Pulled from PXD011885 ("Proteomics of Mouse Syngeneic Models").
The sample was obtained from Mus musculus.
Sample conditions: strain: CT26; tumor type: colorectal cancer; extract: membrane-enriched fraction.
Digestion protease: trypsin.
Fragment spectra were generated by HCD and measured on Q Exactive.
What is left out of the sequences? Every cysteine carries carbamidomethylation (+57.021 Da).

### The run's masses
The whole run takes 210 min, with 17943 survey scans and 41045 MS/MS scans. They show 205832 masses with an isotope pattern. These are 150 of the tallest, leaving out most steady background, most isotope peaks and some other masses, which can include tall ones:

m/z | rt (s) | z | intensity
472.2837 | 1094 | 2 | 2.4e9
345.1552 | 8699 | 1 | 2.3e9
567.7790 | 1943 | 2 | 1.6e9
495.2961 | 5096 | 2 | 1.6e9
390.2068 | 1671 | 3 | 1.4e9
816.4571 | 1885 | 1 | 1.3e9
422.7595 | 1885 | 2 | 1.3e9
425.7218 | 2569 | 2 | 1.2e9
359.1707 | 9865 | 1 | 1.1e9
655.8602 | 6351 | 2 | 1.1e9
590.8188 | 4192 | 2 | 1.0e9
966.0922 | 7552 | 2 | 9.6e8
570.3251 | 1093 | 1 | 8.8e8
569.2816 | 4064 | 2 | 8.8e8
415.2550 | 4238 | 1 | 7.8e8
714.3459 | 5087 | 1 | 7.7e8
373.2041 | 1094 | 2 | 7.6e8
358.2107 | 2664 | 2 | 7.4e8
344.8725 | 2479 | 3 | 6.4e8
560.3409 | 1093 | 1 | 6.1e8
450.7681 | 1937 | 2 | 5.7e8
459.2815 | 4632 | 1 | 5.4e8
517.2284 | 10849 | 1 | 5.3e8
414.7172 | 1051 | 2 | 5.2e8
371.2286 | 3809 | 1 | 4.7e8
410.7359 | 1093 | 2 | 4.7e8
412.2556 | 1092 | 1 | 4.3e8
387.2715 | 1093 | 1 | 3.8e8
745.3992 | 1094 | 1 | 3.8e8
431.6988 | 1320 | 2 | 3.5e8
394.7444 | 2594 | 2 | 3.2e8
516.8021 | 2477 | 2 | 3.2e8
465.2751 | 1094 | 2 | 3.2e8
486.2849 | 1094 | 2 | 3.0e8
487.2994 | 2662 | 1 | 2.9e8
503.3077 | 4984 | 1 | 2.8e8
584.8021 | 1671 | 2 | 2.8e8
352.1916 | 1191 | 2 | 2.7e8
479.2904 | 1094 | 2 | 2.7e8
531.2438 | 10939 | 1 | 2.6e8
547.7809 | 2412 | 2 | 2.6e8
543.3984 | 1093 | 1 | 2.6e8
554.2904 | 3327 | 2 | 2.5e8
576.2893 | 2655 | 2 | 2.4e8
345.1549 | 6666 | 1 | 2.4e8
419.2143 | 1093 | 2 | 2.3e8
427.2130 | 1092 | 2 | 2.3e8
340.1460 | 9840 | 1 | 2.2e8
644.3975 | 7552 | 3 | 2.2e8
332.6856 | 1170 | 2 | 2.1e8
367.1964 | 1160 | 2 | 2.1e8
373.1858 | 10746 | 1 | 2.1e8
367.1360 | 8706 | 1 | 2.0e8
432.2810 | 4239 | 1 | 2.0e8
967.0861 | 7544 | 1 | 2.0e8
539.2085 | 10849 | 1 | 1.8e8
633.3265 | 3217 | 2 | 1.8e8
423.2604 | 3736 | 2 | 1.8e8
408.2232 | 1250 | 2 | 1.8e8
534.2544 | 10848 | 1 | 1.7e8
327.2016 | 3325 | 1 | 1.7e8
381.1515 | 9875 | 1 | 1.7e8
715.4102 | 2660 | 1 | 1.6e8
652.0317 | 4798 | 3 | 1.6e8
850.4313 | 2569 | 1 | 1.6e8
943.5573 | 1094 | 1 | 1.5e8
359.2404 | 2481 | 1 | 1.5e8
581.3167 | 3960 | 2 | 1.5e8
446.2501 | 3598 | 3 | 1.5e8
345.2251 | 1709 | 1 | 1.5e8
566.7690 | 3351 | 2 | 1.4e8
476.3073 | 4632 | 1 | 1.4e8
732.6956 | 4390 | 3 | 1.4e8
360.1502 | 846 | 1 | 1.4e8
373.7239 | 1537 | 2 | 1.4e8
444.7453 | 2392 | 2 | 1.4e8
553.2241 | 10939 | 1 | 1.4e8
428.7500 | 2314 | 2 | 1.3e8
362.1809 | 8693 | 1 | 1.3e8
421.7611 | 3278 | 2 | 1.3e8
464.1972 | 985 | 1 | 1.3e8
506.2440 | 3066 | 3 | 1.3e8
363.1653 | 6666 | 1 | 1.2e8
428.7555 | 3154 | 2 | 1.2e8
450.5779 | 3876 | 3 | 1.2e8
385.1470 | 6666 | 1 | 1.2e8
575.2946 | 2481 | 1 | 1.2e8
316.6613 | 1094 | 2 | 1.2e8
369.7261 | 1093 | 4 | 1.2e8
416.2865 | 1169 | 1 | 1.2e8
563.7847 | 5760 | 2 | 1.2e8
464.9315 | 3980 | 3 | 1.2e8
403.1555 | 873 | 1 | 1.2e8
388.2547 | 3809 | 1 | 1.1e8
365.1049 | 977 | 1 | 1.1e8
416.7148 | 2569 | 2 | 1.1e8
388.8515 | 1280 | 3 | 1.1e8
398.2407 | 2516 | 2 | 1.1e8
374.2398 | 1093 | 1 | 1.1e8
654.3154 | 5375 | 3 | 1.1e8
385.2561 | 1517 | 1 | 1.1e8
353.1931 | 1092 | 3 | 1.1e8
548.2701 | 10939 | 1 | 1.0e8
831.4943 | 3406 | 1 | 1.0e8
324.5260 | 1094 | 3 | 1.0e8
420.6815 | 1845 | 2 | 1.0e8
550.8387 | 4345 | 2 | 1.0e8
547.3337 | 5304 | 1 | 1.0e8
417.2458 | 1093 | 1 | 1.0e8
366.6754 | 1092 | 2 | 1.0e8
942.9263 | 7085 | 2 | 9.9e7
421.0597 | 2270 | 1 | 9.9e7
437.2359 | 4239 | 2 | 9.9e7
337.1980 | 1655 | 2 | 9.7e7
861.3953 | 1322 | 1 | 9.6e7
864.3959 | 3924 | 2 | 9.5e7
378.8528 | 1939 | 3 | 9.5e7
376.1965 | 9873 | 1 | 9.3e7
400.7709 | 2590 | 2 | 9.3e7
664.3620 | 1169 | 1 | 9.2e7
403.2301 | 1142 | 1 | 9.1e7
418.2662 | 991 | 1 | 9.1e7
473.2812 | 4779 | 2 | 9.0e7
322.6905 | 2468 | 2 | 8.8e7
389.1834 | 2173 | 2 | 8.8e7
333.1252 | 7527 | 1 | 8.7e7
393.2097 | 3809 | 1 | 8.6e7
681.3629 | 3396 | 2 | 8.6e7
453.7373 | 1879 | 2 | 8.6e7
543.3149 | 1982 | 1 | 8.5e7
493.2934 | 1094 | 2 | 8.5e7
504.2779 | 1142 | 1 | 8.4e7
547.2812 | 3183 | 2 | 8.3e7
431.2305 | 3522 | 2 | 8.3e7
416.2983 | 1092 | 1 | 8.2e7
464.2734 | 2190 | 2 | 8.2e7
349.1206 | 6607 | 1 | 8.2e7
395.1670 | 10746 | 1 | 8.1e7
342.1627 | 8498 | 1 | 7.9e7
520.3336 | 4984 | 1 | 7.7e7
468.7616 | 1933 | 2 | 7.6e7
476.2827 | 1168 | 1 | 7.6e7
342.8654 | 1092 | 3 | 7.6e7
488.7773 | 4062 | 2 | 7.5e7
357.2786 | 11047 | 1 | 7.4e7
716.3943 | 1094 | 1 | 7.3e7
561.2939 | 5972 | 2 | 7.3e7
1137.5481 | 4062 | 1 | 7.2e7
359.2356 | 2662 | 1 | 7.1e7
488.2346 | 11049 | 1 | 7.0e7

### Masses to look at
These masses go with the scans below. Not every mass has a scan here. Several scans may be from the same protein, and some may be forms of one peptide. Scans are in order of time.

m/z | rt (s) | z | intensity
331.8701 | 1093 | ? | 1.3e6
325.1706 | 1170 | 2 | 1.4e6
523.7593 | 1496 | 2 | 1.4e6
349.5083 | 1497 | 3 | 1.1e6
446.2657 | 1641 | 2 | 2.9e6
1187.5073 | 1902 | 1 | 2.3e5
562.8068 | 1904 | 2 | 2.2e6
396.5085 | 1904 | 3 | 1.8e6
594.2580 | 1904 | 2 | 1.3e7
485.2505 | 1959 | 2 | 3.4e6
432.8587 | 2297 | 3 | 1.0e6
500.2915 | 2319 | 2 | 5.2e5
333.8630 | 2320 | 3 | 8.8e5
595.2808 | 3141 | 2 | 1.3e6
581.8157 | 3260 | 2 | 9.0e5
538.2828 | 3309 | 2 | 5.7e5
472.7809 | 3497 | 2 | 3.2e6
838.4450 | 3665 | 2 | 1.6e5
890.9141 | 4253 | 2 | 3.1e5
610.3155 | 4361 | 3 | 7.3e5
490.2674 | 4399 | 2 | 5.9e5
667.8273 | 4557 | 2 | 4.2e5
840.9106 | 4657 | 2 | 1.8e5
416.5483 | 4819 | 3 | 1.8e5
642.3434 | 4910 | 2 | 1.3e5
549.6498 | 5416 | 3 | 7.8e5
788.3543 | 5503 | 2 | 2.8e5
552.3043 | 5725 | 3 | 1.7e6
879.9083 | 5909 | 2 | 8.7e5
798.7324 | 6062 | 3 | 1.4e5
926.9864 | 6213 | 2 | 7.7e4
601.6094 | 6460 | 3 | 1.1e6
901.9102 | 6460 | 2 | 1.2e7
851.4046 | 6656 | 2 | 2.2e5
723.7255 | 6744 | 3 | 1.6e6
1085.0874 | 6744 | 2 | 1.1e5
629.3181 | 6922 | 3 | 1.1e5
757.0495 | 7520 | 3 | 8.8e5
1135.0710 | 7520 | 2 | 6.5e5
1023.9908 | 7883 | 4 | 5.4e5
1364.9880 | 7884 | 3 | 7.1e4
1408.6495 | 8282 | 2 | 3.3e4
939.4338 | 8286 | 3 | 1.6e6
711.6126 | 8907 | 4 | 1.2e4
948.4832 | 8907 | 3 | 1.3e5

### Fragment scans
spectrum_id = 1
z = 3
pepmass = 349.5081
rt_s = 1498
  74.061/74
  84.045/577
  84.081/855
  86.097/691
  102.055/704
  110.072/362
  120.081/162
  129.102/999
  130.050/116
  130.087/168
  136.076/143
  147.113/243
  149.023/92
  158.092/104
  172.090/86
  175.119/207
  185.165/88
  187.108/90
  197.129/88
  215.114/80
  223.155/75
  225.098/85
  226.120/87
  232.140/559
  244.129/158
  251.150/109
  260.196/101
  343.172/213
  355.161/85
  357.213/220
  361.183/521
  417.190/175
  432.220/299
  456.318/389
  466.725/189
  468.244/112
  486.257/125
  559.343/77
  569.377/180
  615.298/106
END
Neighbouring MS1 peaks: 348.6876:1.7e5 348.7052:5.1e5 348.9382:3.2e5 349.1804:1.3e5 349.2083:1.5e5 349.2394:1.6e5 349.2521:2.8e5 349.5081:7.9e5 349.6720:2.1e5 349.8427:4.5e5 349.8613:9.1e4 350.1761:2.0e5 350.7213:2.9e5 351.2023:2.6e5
Annotated peaks: 175.12 [y1 +R], 232.14 [y2 +G], 361.18 [y3 +E], 432.22 [y4 +A], 244.13 [b2 +KD], 357.21 [b3 +L], 486.26 [b4 +E], 615.30 [b5 +E], 158.09 [y1-NH3], 215.11 [y2-NH3], 343.17 [y3-H2O], 172.09 [y3-H2O(2+)], 226.12 [b2-H2O], 468.24 [b4-H2O], 84.05 [E-H2O immonium], 84.08 [K-NH3 immonium], 86.10 [L/I immonium], 102.06 [E immonium]
Sequences that fit:
- KDLEEAEGR (99%)
From: Delta-1-pyrroline-5-carboxylate synthase (Aldh18a1, Q9Z110)

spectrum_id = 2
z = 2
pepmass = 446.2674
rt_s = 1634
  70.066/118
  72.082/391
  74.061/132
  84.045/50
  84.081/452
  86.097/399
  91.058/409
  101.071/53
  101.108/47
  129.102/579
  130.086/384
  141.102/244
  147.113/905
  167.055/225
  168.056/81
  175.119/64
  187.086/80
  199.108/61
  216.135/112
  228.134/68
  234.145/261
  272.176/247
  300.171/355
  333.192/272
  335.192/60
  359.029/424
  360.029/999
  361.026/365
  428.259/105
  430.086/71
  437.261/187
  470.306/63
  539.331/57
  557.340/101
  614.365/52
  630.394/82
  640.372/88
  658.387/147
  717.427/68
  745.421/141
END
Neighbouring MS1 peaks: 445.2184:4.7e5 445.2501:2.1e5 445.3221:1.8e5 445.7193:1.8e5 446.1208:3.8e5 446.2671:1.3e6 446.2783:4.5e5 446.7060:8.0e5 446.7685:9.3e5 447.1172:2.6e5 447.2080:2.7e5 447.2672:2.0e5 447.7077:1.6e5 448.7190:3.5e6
Annotated peaks: 147.11 [y1 +K], 234.15 [y2 +S], 335.19 [y3 +T], 470.31 [b4], 557.34 [b5 +S], 658.39 [b6 +T], 745.42 [b7 +S], 129.10 [y1-H2O], 130.09 [y1-NH3], 216.14 [y2-H2O], 539.33 [b5-H2O], 640.37 [b6-H2O], 630.39 [a6], 717.43 [a7], 437.26 [prec-H2O(2+)], 74.06 [T immonium], 84.08 [K-NH3 immonium], 86.10 [L/I immonium], 101.11 [K immonium]
Sequences that fit:
- RLSLSTSK (99%)
From: Delta-1-pyrroline-5-carboxylate synthase (Aldh18a1, Q9Z110)

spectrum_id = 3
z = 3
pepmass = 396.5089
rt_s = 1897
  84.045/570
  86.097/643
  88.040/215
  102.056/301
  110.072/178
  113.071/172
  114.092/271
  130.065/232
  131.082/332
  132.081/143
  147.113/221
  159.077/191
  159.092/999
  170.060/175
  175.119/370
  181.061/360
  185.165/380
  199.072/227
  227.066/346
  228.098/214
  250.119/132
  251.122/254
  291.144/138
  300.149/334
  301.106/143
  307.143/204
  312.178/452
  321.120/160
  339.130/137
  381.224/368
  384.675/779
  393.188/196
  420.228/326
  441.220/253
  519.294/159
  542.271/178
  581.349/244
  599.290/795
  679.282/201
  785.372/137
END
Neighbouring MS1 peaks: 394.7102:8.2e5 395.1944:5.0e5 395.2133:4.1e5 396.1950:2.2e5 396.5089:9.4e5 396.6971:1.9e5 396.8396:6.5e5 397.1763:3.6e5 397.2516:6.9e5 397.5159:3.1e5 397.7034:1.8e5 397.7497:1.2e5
Annotated peaks: 175.12 [y1 +R], 312.18 [y2 +H], 441.22 [y3 +E], 542.27 [y4 +T], 599.29 [y5 +G], 300.15 [y5(2+)], 785.37 [y6 +W], 393.19 [y6(2+)], 291.14 [y5-H2O(2+)], 384.68 [y6-NH3(2+)], 227.07 [b2-H2O], 102.06 [a1], 131.08 [int GT-CO], 159.08 [int GT], 84.05 [E-H2O immonium], 88.04 [D immonium], 110.07 [H immonium], 159.09 [W immonium]
Sequences that fit:
- EDGTWGTEHR (99%)
From: Galectin-1 (Lgals1, P16045)

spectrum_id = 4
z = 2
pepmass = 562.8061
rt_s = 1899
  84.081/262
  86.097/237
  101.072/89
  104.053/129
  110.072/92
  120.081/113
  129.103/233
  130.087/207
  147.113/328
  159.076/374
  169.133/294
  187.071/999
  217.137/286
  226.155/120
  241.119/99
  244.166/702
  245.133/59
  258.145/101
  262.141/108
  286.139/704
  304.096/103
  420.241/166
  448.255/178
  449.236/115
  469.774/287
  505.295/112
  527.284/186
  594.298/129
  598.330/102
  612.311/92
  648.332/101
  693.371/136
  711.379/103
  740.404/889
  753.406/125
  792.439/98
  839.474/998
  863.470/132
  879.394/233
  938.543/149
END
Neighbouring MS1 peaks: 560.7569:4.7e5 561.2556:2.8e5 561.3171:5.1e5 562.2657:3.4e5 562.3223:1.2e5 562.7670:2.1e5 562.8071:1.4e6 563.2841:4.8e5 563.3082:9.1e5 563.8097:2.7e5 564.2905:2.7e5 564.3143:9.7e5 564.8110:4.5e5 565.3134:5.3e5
Annotated peaks: 147.11 [y1 +K], 262.14 [y2 +D], 527.28 [y5 +PPA], 740.40 [y7 +GR], 839.47 [y8 +V], 420.24 [y8(2+)], 938.54 [y9 +V], 469.77 [y9(2+)], 505.30 [y10(2+) +A], 187.07 [b2 +DA], 286.14 [b3 +V], 598.33 [b6 +VGR], 792.44 [b8 +PP], 863.47 [b9 +A], 129.10 [y1-H2O], 130.09 [y1-NH3], 159.08 [a2], 258.15 [a3], 84.08 [K-NH3 immonium]
Sequences that fit:
- DAVVGRPPADK (99%)
From: Atlastin-3 (Atl3, Q91YH5)

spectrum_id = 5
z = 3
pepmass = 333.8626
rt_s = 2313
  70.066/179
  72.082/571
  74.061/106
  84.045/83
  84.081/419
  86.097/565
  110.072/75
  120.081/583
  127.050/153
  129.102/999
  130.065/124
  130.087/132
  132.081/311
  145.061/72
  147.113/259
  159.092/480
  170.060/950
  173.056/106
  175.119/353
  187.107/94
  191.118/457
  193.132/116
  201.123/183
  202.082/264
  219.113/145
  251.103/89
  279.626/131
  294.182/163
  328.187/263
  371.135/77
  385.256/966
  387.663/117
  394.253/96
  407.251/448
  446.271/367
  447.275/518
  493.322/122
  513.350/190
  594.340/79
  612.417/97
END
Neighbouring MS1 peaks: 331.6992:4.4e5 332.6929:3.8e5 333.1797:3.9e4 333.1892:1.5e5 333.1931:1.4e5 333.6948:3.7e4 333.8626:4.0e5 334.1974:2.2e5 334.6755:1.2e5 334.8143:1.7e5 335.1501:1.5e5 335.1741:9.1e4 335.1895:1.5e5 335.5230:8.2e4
Annotated peaks: 175.12 [y1 +R], 385.26 [y3 +PI], 193.13 [y3(2+)], 513.35 [y4 +K], 612.42 [y5 +V], 407.25 [y7(2+) +SN], 371.14 [b3-NH3], 328.19 [prec-NH3(3+)], 70.07 [P immonium], 72.08 [V immonium], 84.08 [K-NH3 immonium], 86.10 [L/I immonium], 159.09 [W immonium]
Sequences that fit:
- WSNVKPIR (99%)
From: Integrin alpha-6 (Itga6, Q61739)

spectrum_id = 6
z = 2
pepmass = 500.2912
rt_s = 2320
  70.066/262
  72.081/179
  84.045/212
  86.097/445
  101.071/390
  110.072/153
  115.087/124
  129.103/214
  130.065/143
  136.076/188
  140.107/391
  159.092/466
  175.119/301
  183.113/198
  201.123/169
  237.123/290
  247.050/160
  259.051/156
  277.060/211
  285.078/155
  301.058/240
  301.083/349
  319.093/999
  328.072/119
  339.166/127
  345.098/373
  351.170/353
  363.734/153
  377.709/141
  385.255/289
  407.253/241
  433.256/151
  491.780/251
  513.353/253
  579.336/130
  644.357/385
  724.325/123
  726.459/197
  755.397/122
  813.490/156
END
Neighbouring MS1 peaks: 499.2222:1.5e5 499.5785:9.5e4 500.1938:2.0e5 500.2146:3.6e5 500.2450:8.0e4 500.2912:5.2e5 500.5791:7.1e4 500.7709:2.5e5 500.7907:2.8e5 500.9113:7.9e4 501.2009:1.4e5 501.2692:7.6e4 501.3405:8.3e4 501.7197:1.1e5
The same neutral mass as scan 5, at another charge and at about the same time. Shared peaks include scan 5's y1, y3, y4 and y7(2+).
Annotated peaks: 175.12 [y1 +R], 385.26 [y3 +PI], 513.35 [y4 +K], 726.46 [y6 +NV], 363.73 [y6(2+)], 813.49 [y7 +S], 407.25 [y7(2+)], 491.78 [prec-NH3(2+)], 70.07 [P immonium], 72.08 [V immonium], 86.10 [L/I immonium], 159.09 [W immonium]
Sequences that fit:
- WSNVKPIR (99%)
From: Integrin alpha-6 (Itga6, Q61739)

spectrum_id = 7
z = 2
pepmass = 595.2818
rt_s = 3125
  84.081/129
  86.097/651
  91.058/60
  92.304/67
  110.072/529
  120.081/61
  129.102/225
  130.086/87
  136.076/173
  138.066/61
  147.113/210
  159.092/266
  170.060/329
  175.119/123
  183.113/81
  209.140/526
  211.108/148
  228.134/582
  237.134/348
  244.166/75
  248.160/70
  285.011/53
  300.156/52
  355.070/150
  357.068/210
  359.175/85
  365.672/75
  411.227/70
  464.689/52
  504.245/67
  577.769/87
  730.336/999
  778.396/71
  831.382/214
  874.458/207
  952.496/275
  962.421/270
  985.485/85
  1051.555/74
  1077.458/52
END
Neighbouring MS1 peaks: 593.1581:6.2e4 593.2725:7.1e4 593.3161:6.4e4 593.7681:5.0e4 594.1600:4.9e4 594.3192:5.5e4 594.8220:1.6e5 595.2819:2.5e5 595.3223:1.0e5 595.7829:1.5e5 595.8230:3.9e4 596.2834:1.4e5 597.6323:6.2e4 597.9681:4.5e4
Annotated peaks: 175.12 [y1 +R], 504.25 [y4 +EAE], 730.34 [y6 +PE], 365.67 [y6(2+)], 831.38 [y7 +T], 962.42 [y8 +M], 228.13 [b2 +LN], 359.18 [b3 +M], 211.11 [b2-NH3], 86.10 [L/I immonium]
Sequences that fit:
- LNMTPEEAER (99%)
From: Eukaryotic translation initiation factor 3 subunit E (Eif3e, P60229)

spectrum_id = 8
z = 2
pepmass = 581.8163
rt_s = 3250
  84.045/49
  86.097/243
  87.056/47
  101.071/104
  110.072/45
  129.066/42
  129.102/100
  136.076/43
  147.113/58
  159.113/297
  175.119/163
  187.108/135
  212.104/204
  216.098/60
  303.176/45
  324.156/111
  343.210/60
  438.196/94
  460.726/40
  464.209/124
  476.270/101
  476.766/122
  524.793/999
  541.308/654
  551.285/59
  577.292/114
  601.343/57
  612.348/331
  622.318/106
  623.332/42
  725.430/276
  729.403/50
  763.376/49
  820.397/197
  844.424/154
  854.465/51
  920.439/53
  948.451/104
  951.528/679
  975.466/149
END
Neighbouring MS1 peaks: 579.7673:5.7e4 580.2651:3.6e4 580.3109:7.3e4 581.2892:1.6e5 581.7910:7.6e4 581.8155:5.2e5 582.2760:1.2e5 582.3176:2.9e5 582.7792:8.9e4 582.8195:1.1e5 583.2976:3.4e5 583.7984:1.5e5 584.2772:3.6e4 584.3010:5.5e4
Annotated peaks: 175.12 [y1 +R], 343.21 [y3 +PA], 541.31 [y5 +PT], 612.35 [y6 +A], 725.43 [y7 +L], 854.47 [y8 +E], 951.53 [y9 +P], 476.27 [y9(2+)], 524.79 [y10(2+) +P], 212.10 [b3 +GGP], 438.20 [b5 +PE], 551.29 [b6 +L], 622.32 [b7 +A], 87.06 [a2], 324.16 [int PPE], 84.05 [E-H2O immonium], 86.10 [L/I immonium]
Sequences that fit:
- GGPPELAPTPAR (99%)
From: Protein sprouty homolog 4 (Spry4, Q9WTP2)

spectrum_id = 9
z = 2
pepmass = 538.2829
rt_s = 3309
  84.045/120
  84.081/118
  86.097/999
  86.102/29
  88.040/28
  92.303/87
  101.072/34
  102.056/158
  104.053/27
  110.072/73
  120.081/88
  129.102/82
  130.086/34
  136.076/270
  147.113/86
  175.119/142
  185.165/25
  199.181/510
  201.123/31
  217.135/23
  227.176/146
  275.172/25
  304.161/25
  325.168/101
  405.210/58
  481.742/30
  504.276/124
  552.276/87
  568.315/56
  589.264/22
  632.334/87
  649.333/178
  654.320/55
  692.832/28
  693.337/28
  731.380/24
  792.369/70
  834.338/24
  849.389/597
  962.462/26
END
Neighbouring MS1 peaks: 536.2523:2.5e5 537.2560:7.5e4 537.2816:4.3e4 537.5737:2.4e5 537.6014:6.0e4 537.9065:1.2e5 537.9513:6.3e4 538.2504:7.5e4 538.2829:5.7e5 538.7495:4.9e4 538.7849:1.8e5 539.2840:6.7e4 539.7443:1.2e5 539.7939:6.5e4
Annotated peaks: 175.12 [y1 +R], 304.16 [y2 +E], 504.28 [y4 +SI], 632.33 [y5 +Q], 792.37 [y6 +C], 849.39 [y7 +G], 962.46 [y8 +L], 481.74 [y8(2+)], 227.18 [b2 +LL], 199.18 [a2], 201.12 [int SI], 84.05 [E-H2O immonium], 86.10 [L/I immonium], 101.07 [Q immonium], 102.06 [E immonium]
Sequences that fit:
- LLGCQSIER (99%)
From: Protein ELYS (Ahctf1, Q8CJF7)

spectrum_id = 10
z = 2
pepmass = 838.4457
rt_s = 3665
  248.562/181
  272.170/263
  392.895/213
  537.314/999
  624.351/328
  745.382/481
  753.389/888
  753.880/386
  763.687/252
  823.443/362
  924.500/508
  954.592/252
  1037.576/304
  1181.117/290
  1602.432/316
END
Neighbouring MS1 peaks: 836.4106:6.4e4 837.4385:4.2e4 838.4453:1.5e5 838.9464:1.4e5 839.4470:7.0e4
Annotated peaks: 272.17 [y2 +PR], 537.31 [y5 +PPA], 624.35 [y6 +S], 823.44 [y8 +AQ], 924.50 [y9 +T], 1037.58 [y10 +L], 753.39 [y14(2+)]
Sequences that fit:
- VAPENQLTAQSPPAPR (90%)
From: Protein ELYS (Ahctf1, Q8CJF7)

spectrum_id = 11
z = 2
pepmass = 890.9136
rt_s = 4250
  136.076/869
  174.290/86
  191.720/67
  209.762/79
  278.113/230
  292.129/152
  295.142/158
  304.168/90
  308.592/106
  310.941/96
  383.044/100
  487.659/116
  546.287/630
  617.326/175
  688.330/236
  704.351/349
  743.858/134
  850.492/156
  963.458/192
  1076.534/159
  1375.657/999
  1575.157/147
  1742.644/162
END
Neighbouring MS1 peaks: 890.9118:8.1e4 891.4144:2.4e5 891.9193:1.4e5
Annotated peaks: 546.29 [y6], 617.33 [y7 +A], 704.35 [y8 +S], 963.46 [y10 +CV], 1076.53 [y11 +L], 1375.66 [y14 +PSD], 688.33 [y14(2+)], 278.11 [b3 +GGY], 743.86 [y15-NH3(2+)], 292.13 [int YQ], 136.08 [Y immonium]
Sequences that fit:
- GGYQPSDLCVSAPTGSGK (90%)
From: ATP-dependent RNA helicase DDX51 (Ddx51, Q6P9R1)

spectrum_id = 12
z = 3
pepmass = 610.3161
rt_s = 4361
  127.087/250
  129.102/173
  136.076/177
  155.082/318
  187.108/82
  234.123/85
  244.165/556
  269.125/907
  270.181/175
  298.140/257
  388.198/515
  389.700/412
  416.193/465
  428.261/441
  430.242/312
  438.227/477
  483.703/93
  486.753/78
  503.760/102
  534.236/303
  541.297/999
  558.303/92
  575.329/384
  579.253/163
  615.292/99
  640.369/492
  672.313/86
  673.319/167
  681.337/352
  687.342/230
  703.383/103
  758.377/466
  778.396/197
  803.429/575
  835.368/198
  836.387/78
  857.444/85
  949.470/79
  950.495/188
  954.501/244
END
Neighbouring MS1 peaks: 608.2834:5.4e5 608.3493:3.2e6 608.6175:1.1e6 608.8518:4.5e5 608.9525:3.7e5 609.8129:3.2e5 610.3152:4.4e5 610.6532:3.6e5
Annotated peaks: 430.24 [y4], 558.30 [y5 +Q], 687.34 [y6 +E], 758.38 [y7 +A], 857.44 [y8 +V], 954.50 [y9 +P], 681.34 [b6], 778.40 [b7 +P], 389.70 [b7(2+)], 438.23 [b8(2+) +P], 486.75 [b9(2+) +P]
Sequences that fit:
- LLDHMAPPPVAEQASPR (99%)
From: Protein sprouty homolog 4 (Spry4, Q9WTP2)

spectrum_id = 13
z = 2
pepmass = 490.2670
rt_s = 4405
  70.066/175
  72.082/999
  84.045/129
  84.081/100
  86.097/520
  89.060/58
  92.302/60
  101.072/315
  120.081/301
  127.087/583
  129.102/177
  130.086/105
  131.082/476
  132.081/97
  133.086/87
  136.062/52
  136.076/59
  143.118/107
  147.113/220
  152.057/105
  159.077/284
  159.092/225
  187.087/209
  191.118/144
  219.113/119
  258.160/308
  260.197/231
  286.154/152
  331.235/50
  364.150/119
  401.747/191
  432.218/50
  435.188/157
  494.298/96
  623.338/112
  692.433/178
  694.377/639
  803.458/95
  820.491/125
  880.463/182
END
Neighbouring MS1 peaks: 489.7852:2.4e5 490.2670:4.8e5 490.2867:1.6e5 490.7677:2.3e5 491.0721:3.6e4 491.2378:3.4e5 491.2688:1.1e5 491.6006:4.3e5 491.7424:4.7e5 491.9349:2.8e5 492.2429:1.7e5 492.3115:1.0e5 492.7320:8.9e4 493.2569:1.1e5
Annotated peaks: 147.11 [y1 +K], 260.20 [y2 +L], 331.24 [y3 +A], 494.30 [y4 +Y], 623.34 [y5 +E], 694.38 [y6 +A], 880.46 [y7 +W], 286.15 [b2 +VW], 129.10 [y1-H2O], 130.09 [y1-NH3], 432.22 [y7-NH3(2+)], 258.16 [a2], 364.15 [int AEY], 435.19 [int AEYA], 72.08 [V immonium], 84.05 [E-H2O immonium], 84.08 [K-NH3 immonium], 86.10 [L/I immonium], 136.08 [Y immonium], 159.09 [W immonium]
Sequences that fit:
- VWAEYALK (99%)
From: Pre-mRNA-processing-splicing factor 8 (Prpf8, Q99PV0)

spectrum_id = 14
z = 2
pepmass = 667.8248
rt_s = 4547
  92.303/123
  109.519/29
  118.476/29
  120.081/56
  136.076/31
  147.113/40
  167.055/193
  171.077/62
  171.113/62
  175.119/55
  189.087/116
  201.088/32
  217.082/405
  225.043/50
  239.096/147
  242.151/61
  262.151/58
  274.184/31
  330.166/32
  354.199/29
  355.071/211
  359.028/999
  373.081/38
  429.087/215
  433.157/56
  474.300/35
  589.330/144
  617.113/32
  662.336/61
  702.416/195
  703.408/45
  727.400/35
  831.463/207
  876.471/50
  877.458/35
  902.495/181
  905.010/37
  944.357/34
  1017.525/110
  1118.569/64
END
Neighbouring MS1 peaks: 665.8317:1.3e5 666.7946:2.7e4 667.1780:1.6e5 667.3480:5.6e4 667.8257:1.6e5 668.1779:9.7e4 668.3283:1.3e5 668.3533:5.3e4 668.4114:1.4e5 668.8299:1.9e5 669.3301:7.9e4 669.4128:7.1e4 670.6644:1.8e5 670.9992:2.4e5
Annotated peaks: 175.12 [y1 +R], 262.15 [y2 +S], 474.30 [y4 +LV], 589.33 [y5 +D], 702.42 [y6 +L], 831.46 [y7 +E], 902.50 [y8 +A], 1017.53 [y9 +D], 1118.57 [y10 +T], 217.08 [b2 +TD], 433.16 [b4 +TD], 189.09 [a2]
Sequences that fit:
- TDTDAELDLVSR (99%)
From: C-1-tetrahydrofolate synthase, cytoplasmic (Mthfd1, Q922D8)

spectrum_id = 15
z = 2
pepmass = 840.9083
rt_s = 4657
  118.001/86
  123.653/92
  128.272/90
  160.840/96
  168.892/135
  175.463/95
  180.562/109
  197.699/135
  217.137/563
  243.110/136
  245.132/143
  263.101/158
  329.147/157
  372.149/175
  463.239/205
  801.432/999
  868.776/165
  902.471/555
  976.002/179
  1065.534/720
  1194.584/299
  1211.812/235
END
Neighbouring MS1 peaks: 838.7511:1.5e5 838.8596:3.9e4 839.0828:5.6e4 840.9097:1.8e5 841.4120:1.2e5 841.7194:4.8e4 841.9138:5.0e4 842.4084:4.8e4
Annotated peaks: 463.24 [y4], 801.43 [y7 +PQI], 902.47 [y8 +T], 1065.53 [y9 +Y], 1194.58 [y10 +E], 245.13 [b2 +MI], 217.14 [a2], 243.11 [int NQ], 372.15 [int NQE]
Sequences that fit:
- MINQEYTPQIQGMK (90%)
From: Tripartite motif-containing protein 59 (Trim59, Q922Y2)

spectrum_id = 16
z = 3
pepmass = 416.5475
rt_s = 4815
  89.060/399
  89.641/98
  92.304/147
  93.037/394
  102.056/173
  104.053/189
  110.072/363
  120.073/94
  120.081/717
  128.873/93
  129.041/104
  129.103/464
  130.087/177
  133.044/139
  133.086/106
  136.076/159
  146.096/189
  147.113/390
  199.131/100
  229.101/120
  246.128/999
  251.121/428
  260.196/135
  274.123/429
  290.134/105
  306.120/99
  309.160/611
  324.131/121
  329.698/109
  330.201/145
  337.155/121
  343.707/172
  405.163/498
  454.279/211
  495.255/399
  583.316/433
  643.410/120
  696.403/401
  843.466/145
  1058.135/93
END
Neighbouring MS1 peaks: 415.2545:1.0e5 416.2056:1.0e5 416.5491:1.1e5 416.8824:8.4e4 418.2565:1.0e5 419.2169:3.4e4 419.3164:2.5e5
Annotated peaks: 147.11 [y1 +K], 260.20 [y2 +L], 199.13 [y3(2+) +H], 454.28 [y4 +G], 583.32 [y5 +E], 696.40 [y6 +L], 843.47 [y7 +F], 274.12 [b2 +CI], 405.16 [b3 +M], 129.10 [y1-H2O], 130.09 [y1-NH3], 133.04 [a1], 246.13 [a2], 306.12 [int EGH-H2O], 324.13 [int EGH], 102.06 [E immonium], 104.05 [M immonium], 110.07 [H immonium], 120.08 [F immonium]
Sequences that fit:
- CIMFLEGHLK (99%)
From: U4/U6 small nuclear ribonucleoprotein Prp4 (Prpf4, Q9DAW6)

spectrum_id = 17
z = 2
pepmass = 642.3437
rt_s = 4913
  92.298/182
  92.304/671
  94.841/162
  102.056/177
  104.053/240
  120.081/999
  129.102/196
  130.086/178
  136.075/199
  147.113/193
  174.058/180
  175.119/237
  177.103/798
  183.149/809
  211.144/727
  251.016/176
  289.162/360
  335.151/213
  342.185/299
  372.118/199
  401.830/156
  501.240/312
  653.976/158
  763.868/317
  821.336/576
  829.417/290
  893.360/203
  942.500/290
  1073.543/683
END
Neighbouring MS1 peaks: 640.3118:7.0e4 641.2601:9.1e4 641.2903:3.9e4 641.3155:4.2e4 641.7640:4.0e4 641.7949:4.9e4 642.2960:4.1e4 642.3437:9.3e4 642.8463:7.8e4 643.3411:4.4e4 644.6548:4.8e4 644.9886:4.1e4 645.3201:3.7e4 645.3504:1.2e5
Annotated peaks: 175.12 [y1 +R], 289.16 [y2 +N], 501.24 [y4 +PD], 829.42 [y7 +SQL], 942.50 [y8 +L], 1073.54 [y9 +M], 211.14 [b2 +PL], 342.19 [b3 +M], 183.15 [a2], 104.05 [M immonium]
Sequences that fit:
- PLMLSQLPDNR (99%)
From: Ras-related protein Rab-33B (Rab33b, O35963)

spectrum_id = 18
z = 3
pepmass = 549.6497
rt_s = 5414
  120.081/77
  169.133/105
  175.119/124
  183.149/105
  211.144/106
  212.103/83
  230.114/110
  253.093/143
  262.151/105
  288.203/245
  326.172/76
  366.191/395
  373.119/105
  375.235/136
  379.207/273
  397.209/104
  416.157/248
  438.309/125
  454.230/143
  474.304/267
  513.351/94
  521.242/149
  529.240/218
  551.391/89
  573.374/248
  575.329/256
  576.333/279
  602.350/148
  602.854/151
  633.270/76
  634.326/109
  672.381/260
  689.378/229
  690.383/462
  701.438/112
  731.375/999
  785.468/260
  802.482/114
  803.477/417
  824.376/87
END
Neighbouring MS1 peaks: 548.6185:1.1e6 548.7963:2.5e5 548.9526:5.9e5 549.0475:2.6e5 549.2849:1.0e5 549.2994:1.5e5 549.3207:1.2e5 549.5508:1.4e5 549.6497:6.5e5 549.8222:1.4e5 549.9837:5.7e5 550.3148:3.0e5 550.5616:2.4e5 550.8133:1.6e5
Annotated peaks: 521.24 [y4], 634.33 [y5 +I], 731.38 [y6 +P], 366.19 [y6(2+)], 379.21 [b3 +LQH], 690.38 [b6 +PLT], 803.48 [b7 +I], 672.38 [b6-H2O], 785.47 [b7-H2O], 183.15 [int PL-CO], 211.14 [int PL], 326.17 [int PID], 454.23 [int PIDQ]
Sequences that fit:
- LQHPLTILPIDQMK (90%)
From: Protein sprouty homolog 4 (Spry4, Q9WTP2)

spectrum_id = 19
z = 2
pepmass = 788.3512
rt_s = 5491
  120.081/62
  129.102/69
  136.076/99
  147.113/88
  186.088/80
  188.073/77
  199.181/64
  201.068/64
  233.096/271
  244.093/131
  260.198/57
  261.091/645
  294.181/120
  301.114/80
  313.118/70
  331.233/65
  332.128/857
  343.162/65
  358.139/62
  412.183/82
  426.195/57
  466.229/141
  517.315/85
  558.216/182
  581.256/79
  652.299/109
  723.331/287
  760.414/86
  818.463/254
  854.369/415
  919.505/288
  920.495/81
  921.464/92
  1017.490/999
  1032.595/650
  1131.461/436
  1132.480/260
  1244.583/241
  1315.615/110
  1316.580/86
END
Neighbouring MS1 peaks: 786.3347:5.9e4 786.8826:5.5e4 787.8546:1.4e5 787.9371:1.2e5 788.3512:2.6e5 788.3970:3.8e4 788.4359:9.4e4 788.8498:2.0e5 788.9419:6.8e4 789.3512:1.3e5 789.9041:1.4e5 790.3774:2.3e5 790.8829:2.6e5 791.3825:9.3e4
Annotated peaks: 147.11 [y1 +K], 294.18 [y2 +F], 466.23 [y4 +GD], 581.26 [y5 +D], 652.30 [y6 +A], 723.33 [y7 +A], 854.37 [y8 +M], 1315.62 [y12], 261.09 [b2 +ME], 332.13 [b3 +A], 129.10 [y1-H2O], 233.10 [a2], 244.09 [int ADG], 120.08 [F immonium], 136.08 [Y immonium]
Sequences that fit:
- MEAINYMAADGDFK (90%)
From: Galectin-1 (Lgals1, P16045)

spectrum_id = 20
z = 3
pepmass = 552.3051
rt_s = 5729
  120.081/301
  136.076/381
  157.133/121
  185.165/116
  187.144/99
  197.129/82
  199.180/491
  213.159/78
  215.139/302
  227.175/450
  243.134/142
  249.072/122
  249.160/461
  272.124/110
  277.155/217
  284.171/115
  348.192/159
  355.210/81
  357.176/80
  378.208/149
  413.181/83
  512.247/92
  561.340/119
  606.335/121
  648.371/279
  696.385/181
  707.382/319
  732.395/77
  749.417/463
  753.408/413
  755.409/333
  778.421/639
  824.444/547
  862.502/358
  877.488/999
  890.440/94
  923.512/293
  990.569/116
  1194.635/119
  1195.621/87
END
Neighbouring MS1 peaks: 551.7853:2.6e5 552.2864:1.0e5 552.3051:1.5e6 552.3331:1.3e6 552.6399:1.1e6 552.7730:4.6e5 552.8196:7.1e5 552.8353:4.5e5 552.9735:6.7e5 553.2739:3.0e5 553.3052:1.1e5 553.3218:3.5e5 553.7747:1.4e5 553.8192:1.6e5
Annotated peaks: 284.17 [y2 +HK], 355.21 [y3 +A], 696.39 [y6 +PML], 753.41 [y7 +G], 824.44 [y8 +A], 923.51 [y9 +V], 1194.64 [y12 +GDV], 277.16 [b2 +IY], 348.19 [b3 +A], 732.40 [b7], 249.16 [a2], 272.12 [int GDV], 357.18 [int AIGD], 136.08 [Y immonium]
Sequences that fit:
- IYAIGDVVAGPMLAHK (99%)
From: Dihydrolipoyl dehydrogenase, mitochondrial (Dld, O08749)

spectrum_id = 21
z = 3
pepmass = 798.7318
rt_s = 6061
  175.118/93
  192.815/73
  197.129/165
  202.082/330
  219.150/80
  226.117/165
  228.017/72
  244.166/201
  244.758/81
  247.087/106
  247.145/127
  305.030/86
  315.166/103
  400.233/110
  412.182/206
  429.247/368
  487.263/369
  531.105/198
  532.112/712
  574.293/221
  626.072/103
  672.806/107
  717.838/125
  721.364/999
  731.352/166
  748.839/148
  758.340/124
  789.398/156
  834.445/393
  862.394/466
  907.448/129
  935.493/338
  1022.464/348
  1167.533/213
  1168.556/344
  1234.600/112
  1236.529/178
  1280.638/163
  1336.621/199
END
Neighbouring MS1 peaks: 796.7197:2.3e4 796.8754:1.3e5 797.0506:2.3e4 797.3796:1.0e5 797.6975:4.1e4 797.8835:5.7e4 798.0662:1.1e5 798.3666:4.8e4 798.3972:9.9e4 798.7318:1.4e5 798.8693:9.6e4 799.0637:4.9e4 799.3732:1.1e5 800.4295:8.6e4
Annotated peaks: 175.12 [y1 +R], 400.23 [y3 +PQ], 487.26 [y4 +S], 574.29 [y5 +S], 721.36 [y6 +F], 834.45 [y7 +L], 935.49 [y8 +T], 731.35 [b7], 862.39 [b8 +M], 672.81 [b13(2+)], 412.18 [int PQAD]
Sequences that fit:
- GPDHQPVMPQADALTLFSSPQR selected as M+2 (90%)
From: Zinc finger CCCH-type antiviral protein 1 (Zc3hav1, Q3UPF5)

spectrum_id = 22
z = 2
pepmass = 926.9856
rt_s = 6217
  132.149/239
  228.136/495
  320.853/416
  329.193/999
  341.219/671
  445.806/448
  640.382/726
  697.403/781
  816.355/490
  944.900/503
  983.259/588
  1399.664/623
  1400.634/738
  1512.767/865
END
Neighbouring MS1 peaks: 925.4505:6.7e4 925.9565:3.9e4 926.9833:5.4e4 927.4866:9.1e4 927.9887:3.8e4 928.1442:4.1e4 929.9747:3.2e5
Annotated peaks: 329.19 [y3 +PGR], 640.38 [y6 +PIT], 697.40 [y7 +G], 1399.66 [y13], 1512.77 [y14 +L], 228.14 [b2 +NL], 341.22 [b3 +L]
Sequences that fit:
- NLLLGCENELGPITPGR (90%)
From: Oxysterol-binding protein-related protein 5 (Osbpl5, Q9ER64)

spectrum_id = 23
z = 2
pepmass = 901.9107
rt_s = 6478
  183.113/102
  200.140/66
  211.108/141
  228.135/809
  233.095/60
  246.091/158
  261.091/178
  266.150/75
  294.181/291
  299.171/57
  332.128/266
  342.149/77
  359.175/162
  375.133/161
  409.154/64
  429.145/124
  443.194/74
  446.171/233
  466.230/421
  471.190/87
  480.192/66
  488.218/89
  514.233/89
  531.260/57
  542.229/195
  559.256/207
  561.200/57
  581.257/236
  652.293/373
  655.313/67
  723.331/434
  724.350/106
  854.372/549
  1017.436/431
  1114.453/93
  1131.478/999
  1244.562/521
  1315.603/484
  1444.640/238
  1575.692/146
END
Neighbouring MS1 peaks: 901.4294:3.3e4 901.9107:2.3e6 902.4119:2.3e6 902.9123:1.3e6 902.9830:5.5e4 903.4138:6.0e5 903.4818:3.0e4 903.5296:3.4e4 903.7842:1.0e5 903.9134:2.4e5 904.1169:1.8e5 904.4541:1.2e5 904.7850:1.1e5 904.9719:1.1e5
Against scan 19, the neutral mass is about 227.12 Da heavier. Recurring here: scan 19's y2, y4, y5, y6, y7, y8 and y12. Moved by the same mass: that scan's b2 to 488.22 (b4 here), b3 to 559.26 (b5 here).
Annotated peaks: 294.18 [y2 +FK], 466.23 [y4 +GD], 581.26 [y5 +D], 652.29 [y6 +A], 723.33 [y7 +A], 854.37 [y8 +M], 1017.44 [y9 +Y], 1131.48 [y10 +N], 1244.56 [y11 +I], 1315.60 [y12 +A], 1444.64 [y13 +E], 1575.69 [y14 +M], 228.14 [b2 +LN], 359.18 [b3 +M], 488.22 [b4 +E], 559.26 [b5 +A], 1114.45 [y10-NH3], 211.11 [b2-NH3], 342.15 [b3-NH3], 471.19 [b4-NH3], 542.23 [b5-NH3], 655.31 [b6-NH3], 200.14 [a2], 531.26 [a5], 233.10 [int ME-CO], 246.09 [int NM], 261.09 [int ME], 299.17 [int AIN], 332.13 [int MEA], 375.13 [int NME], 409.15 [int NYM], 446.17 [int NMEA], 480.19 [int NYMA]
Sequences that fit:
- LNMEAINYMAADGDFK (99%)
From: Galectin-1 (Lgals1, P16045)

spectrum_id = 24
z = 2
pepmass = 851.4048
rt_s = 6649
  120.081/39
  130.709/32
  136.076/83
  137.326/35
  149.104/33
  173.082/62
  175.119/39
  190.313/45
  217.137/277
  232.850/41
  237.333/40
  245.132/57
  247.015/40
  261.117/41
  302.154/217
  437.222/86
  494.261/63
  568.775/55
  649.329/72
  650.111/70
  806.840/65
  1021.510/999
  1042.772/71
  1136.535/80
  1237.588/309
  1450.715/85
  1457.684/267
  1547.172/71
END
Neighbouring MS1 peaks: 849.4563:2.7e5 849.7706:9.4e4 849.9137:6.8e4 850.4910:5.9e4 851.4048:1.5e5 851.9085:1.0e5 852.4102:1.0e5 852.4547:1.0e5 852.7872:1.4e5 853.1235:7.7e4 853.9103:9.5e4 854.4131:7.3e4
Annotated peaks: 175.12 [y1 +R], 649.33 [y5], 1021.51 [y8 +PQF], 1136.54 [y9 +D], 568.78 [y9(2+)], 1237.59 [y10 +T], 1457.68 [y12 +GY], 245.13 [b2 +ML], 302.15 [b3 +G], 217.14 [a2], 120.08 [F immonium], 136.08 [Y immonium]
Sequences that fit:
- MLGYTDPQFTELMR (99%)
From: Citrate synthase, mitochondrial (Cs, Q9CZU6)

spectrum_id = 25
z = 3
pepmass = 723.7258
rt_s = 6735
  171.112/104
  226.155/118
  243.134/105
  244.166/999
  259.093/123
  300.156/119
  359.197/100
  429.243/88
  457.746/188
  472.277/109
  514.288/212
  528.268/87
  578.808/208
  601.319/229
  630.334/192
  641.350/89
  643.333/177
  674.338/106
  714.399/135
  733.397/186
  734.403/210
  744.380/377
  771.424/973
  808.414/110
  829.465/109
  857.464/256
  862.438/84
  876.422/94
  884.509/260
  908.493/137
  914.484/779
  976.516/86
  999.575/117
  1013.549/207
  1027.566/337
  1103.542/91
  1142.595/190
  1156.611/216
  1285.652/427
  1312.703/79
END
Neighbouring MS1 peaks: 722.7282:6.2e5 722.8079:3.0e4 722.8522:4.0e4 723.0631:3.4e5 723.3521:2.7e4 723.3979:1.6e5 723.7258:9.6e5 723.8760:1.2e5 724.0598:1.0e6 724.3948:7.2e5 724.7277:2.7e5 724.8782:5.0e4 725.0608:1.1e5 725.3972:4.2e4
Annotated peaks: 244.17 [y2 +PK], 359.20 [y3 +D], 472.28 [y4 +L], 601.32 [y5 +E], 714.40 [y6 +I], 771.42 [y7 +G], 884.51 [y8 +L], 1013.55 [y9 +E], 1142.60 [y10 +E], 1312.70 [y12 +GL], 630.33 [b5], 744.38 [b6 +N], 857.46 [b7 +L], 914.48 [b8 +G], 457.75 [b8(2+)], 1027.57 [b9 +L], 514.29 [b9(2+)], 1156.61 [b10 +E], 578.81 [b10(2+)], 1285.65 [b11 +E], 643.33 [b11(2+)], 226.16 [y2-H2O], 829.47 [a7], 999.58 [a9], 171.11 [int LG], 243.13 [int LE], 259.09 [int EE], 300.16 [int GLE]
Sequences that fit:
- RPFTQNLGLEELGIELDPK (99%)
From: Dihydrolipoyl dehydrogenase, mitochondrial (Dld, O08749)

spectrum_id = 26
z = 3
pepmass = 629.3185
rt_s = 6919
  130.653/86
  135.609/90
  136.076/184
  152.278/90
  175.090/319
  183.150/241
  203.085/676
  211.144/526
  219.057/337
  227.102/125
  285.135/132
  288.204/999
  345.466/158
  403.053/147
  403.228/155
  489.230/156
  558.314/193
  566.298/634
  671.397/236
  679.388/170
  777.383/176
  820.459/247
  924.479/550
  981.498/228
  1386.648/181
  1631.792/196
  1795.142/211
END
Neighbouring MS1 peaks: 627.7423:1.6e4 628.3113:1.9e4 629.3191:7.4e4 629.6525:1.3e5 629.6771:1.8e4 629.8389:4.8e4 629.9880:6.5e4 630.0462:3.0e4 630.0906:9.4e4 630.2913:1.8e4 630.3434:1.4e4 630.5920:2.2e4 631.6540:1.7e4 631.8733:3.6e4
Annotated peaks: 288.20 [y2 +LR], 403.23 [y3 +D], 566.30 [y4 +Y], 679.39 [y5 +I], 924.48 [y8 +SGT], 981.50 [y9 +G], 203.09 [b2 +AM], 777.38 [y14-NH3(2+)], 175.09 [a2], 183.15 [int LP-CO], 211.14 [int LP], 136.08 [Y immonium]
Sequences that fit:
- AMLPLYDTGSGTIYDLR (90%)
From: D-glucuronyl C5-epimerase (Glce, Q9EPS3)

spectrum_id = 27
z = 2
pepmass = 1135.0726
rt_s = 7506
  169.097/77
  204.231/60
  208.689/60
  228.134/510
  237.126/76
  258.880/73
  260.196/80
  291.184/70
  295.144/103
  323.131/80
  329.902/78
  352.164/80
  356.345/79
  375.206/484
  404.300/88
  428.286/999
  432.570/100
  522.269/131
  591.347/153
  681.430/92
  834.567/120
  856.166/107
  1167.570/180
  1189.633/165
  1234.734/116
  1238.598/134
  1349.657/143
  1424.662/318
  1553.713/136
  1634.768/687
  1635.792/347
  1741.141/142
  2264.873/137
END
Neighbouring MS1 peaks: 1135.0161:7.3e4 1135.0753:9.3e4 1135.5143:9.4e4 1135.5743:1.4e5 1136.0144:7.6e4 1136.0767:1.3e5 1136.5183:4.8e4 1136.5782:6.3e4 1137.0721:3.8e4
Annotated peaks: 260.20 [y2 +LK], 428.29 [y4 +PA], 591.35 [y5 +Y], 1189.63 [y10], 1349.66 [y11 +C], 1634.77 [y14 +GDL], 228.13 [b2 +VQ], 375.21 [b3 +F], 522.27 [b4 +F], 169.10 [int PA], 295.14 [int FF]
Sequences that fit:
- VQFFIGDLCNQQDLYPALK (99%)
From: Sterol-4-alpha-carboxylate 3-dehydrogenase, decarboxylating (Nsdhl, Q9R1J0)

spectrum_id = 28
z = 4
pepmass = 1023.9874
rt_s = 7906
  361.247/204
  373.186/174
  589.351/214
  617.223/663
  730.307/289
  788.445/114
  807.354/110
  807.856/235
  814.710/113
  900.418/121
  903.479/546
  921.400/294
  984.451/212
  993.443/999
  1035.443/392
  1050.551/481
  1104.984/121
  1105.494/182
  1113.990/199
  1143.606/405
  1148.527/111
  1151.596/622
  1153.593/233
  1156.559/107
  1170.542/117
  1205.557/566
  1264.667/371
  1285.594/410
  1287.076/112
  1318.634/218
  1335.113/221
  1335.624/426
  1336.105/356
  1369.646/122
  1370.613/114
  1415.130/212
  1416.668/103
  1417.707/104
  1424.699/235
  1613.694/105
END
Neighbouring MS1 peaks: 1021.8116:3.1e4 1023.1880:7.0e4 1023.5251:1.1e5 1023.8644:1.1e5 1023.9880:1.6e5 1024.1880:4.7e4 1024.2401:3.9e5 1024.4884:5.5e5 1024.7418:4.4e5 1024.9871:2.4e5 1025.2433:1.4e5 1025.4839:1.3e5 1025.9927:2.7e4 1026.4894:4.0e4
Annotated peaks: 361.25 [y3 +TIK], 589.35 [y5 +DL], 788.45 [y7 +QA], 903.48 [y8 +D], 1050.55 [y9 +F], 1151.60 [y10 +T], 1264.67 [y11 +I], 1424.70 [y12 +C], 1613.69 [b14], 807.35 [b14(2+)], 993.44 [b17(2+) +PFQ], 1113.99 [b20(2+) +PGS], 1170.54 [b21(2+) +I], 1285.59 [b23(2+) +TE], 1335.11 [b24(2+) +V], 1415.13 [b25(2+) +C], 984.45 [b17-H2O(2+)], 1104.98 [b20-H2O(2+)], 1105.49 [b20-NH3(2+)], 373.19 [int PFQ], 1335.62 [b24(2+) iso1]
Sequences that fit:
- EDGTWGTEHREPAFPFQPGSITEVCITFDQADLTIK (90%)
From: Galectin-1 (Lgals1, P16045)

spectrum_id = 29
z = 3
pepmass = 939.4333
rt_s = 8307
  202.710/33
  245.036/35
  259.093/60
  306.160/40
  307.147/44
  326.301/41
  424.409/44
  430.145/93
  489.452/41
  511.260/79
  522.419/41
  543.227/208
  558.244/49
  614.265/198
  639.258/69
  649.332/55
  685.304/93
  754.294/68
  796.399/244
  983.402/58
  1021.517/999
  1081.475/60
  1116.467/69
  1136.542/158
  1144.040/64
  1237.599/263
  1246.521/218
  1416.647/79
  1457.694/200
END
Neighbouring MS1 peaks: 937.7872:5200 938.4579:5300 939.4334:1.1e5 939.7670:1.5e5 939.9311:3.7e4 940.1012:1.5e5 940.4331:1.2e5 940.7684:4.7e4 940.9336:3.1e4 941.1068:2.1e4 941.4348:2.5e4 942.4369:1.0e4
Compared with scan 24, this peptide measures about 1114.48 Da heavier. The peaks in common include that scan's y5, y8, y9, y10 and y12. Shifted by that mass: scan 24's b3 to 1416.65 (b12 here).
Annotated peaks: 306.16 [y2 +MR], 649.33 [y5 +TEL], 796.40 [y6 +F], 1021.52 [y8 +PQ], 511.26 [y8(2+)], 1136.54 [y9 +D], 1237.60 [y10 +T], 1457.69 [y12 +GY], 558.24 [b9(2+)], 1246.52 [b10 +M], 1416.65 [b12 +LG]
Sequences that fit:
- LDWSHNFTNMLGYTDPQFTELMR (90%)
From: Citrate synthase, mitochondrial (Cs, Q9CZU6)

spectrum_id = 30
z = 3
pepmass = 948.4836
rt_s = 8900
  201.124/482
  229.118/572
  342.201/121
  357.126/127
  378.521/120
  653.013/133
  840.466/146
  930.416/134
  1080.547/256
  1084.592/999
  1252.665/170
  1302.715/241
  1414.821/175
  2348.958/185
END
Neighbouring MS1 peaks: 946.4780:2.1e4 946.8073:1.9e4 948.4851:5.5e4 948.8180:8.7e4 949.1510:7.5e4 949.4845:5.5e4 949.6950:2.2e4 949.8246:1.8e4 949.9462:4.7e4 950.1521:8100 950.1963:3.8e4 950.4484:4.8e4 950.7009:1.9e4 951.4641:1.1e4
Annotated peaks: 840.47 [y7], 1084.59 [y9 +PF], 1302.72 [y11 +AF], 1080.55 [y19(2+)], 229.12 [b2 +DI], 342.20 [b3 +L], 201.12 [a2]
Sequences that fit:
- DILQDVLDADLSNEAFPFSTHQLVR (90%)
From: Sarcosine dehydrogenase, mitochondrial (Sardh, Q99LB7)

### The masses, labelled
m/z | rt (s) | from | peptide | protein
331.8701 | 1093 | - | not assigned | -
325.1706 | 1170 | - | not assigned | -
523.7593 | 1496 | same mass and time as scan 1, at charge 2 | KDLEEAEGR | Aldh18a1
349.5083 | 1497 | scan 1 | KDLEEAEGR | Aldh18a1
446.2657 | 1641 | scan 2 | RLSLSTSK | Aldh18a1
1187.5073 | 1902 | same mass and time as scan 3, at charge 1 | EDGTWGTEHR | Lgals1
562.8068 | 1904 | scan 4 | DAVVGRPPADK | Atl3
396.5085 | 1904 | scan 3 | EDGTWGTEHR | Lgals1
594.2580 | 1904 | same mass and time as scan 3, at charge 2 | EDGTWGTEHR | Lgals1
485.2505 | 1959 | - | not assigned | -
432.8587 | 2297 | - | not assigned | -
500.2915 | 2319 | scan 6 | WSNVKPIR | Itga6
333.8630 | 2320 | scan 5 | WSNVKPIR | Itga6
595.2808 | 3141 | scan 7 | LNMTPEEAER | Eif3e
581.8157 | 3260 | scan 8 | GGPPELAPTPAR | Spry4
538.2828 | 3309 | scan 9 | LLGCQSIER | Ahctf1
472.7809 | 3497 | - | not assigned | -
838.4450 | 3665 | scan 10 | VAPENQLTAQSPPAPR | Ahctf1
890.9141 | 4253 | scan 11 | GGYQPSDLCVSAPTGSGK | Ddx51
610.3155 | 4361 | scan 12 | LLDHMAPPPVAEQASPR | Spry4
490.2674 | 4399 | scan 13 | VWAEYALK | Prpf8
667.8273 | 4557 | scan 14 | TDTDAELDLVSR | Mthfd1
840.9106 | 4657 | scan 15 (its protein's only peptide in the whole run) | MINQEYTPQIQGMK | Trim59 (rests on one peptide)
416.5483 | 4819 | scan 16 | CIMFLEGHLK | Prpf4
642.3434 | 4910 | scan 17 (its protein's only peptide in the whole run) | PLMLSQLPDNR | Rab33b (rests on one peptide)
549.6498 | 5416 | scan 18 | LQHPLTILPIDQMK | Spry4
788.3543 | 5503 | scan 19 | MEAINYMAADGDFK | Lgals1
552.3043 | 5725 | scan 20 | IYAIGDVVAGPMLAHK | Dld
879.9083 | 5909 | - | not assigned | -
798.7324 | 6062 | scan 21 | GPDHQPVMPQADALTLFSSPQR selected as M+2 | Zc3hav1
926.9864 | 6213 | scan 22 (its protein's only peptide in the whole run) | NLLLGCENELGPITPGR | Osbpl5 (rests on one peptide)
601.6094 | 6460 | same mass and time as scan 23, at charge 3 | LNMEAINYMAADGDFK | Lgals1
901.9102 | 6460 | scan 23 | LNMEAINYMAADGDFK | Lgals1
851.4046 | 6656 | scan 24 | MLGYTDPQFTELMR | Cs
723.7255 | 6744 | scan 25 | RPFTQNLGLEELGIELDPK | Dld
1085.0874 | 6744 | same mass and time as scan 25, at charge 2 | RPFTQNLGLEELGIELDPK | Dld
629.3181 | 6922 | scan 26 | AMLPLYDTGSGTIYDLR | Glce
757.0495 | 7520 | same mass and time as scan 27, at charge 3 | VQFFIGDLCNQQDLYPALK | Nsdhl
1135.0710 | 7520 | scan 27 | VQFFIGDLCNQQDLYPALK | Nsdhl
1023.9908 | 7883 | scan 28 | EDGTWGTEHREPAFPFQPGSITEVCITFDQADLTIK | Lgals1
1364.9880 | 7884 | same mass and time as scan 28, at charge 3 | EDGTWGTEHREPAFPFQPGSITEVCITFDQADLTIK | Lgals1
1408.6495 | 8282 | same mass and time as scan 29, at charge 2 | LDWSHNFTNMLGYTDPQFTELMR | Cs
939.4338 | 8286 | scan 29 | LDWSHNFTNMLGYTDPQFTELMR | Cs
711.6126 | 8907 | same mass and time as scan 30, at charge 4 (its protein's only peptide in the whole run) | DILQDVLDADLSNEAFPFSTHQLVR | Sardh (rests on one peptide)
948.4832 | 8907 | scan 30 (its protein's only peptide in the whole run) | DILQDVLDADLSNEAFPFSTHQLVR | Sardh (rests on one peptide)

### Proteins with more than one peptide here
- Scans 1 and 2: 2 peptides of Delta-1-pyrroline-5-carboxylate synthase (Aldh18a1, Q9Z110). These scans cover residues 409-417 and 425-432 of its 795 residues.
- Scans 3, 19, 23 and 28: 4 peptides of Galectin-1 (Lgals1, P16045). These scans cover residues 65-100 and 113-128 of its 135 residues.
- Scans 8, 12 and 18: 3 peptides of Protein sprouty homolog 4 (Spry4, Q9WTP2). These scans cover residues 32-45, 70-81 and 112-128 of its 300 residues.
- Scans 9 and 10: 2 peptides of Protein ELYS (Ahctf1, Q8CJF7). These scans cover residues 351-359 and 1782-1797 of its 2243 residues.
- Scans 20 and 25: 2 peptides of Dihydrolipoyl dehydrogenase, mitochondrial (Dld, O08749). These scans cover residues 316-334 and 350-365 of its 509 residues.
- Scans 24 and 29: 2 peptides of Citrate synthase, mitochondrial (Cs, Q9CZU6). These scans cover residues 234-256 of its 464 residues.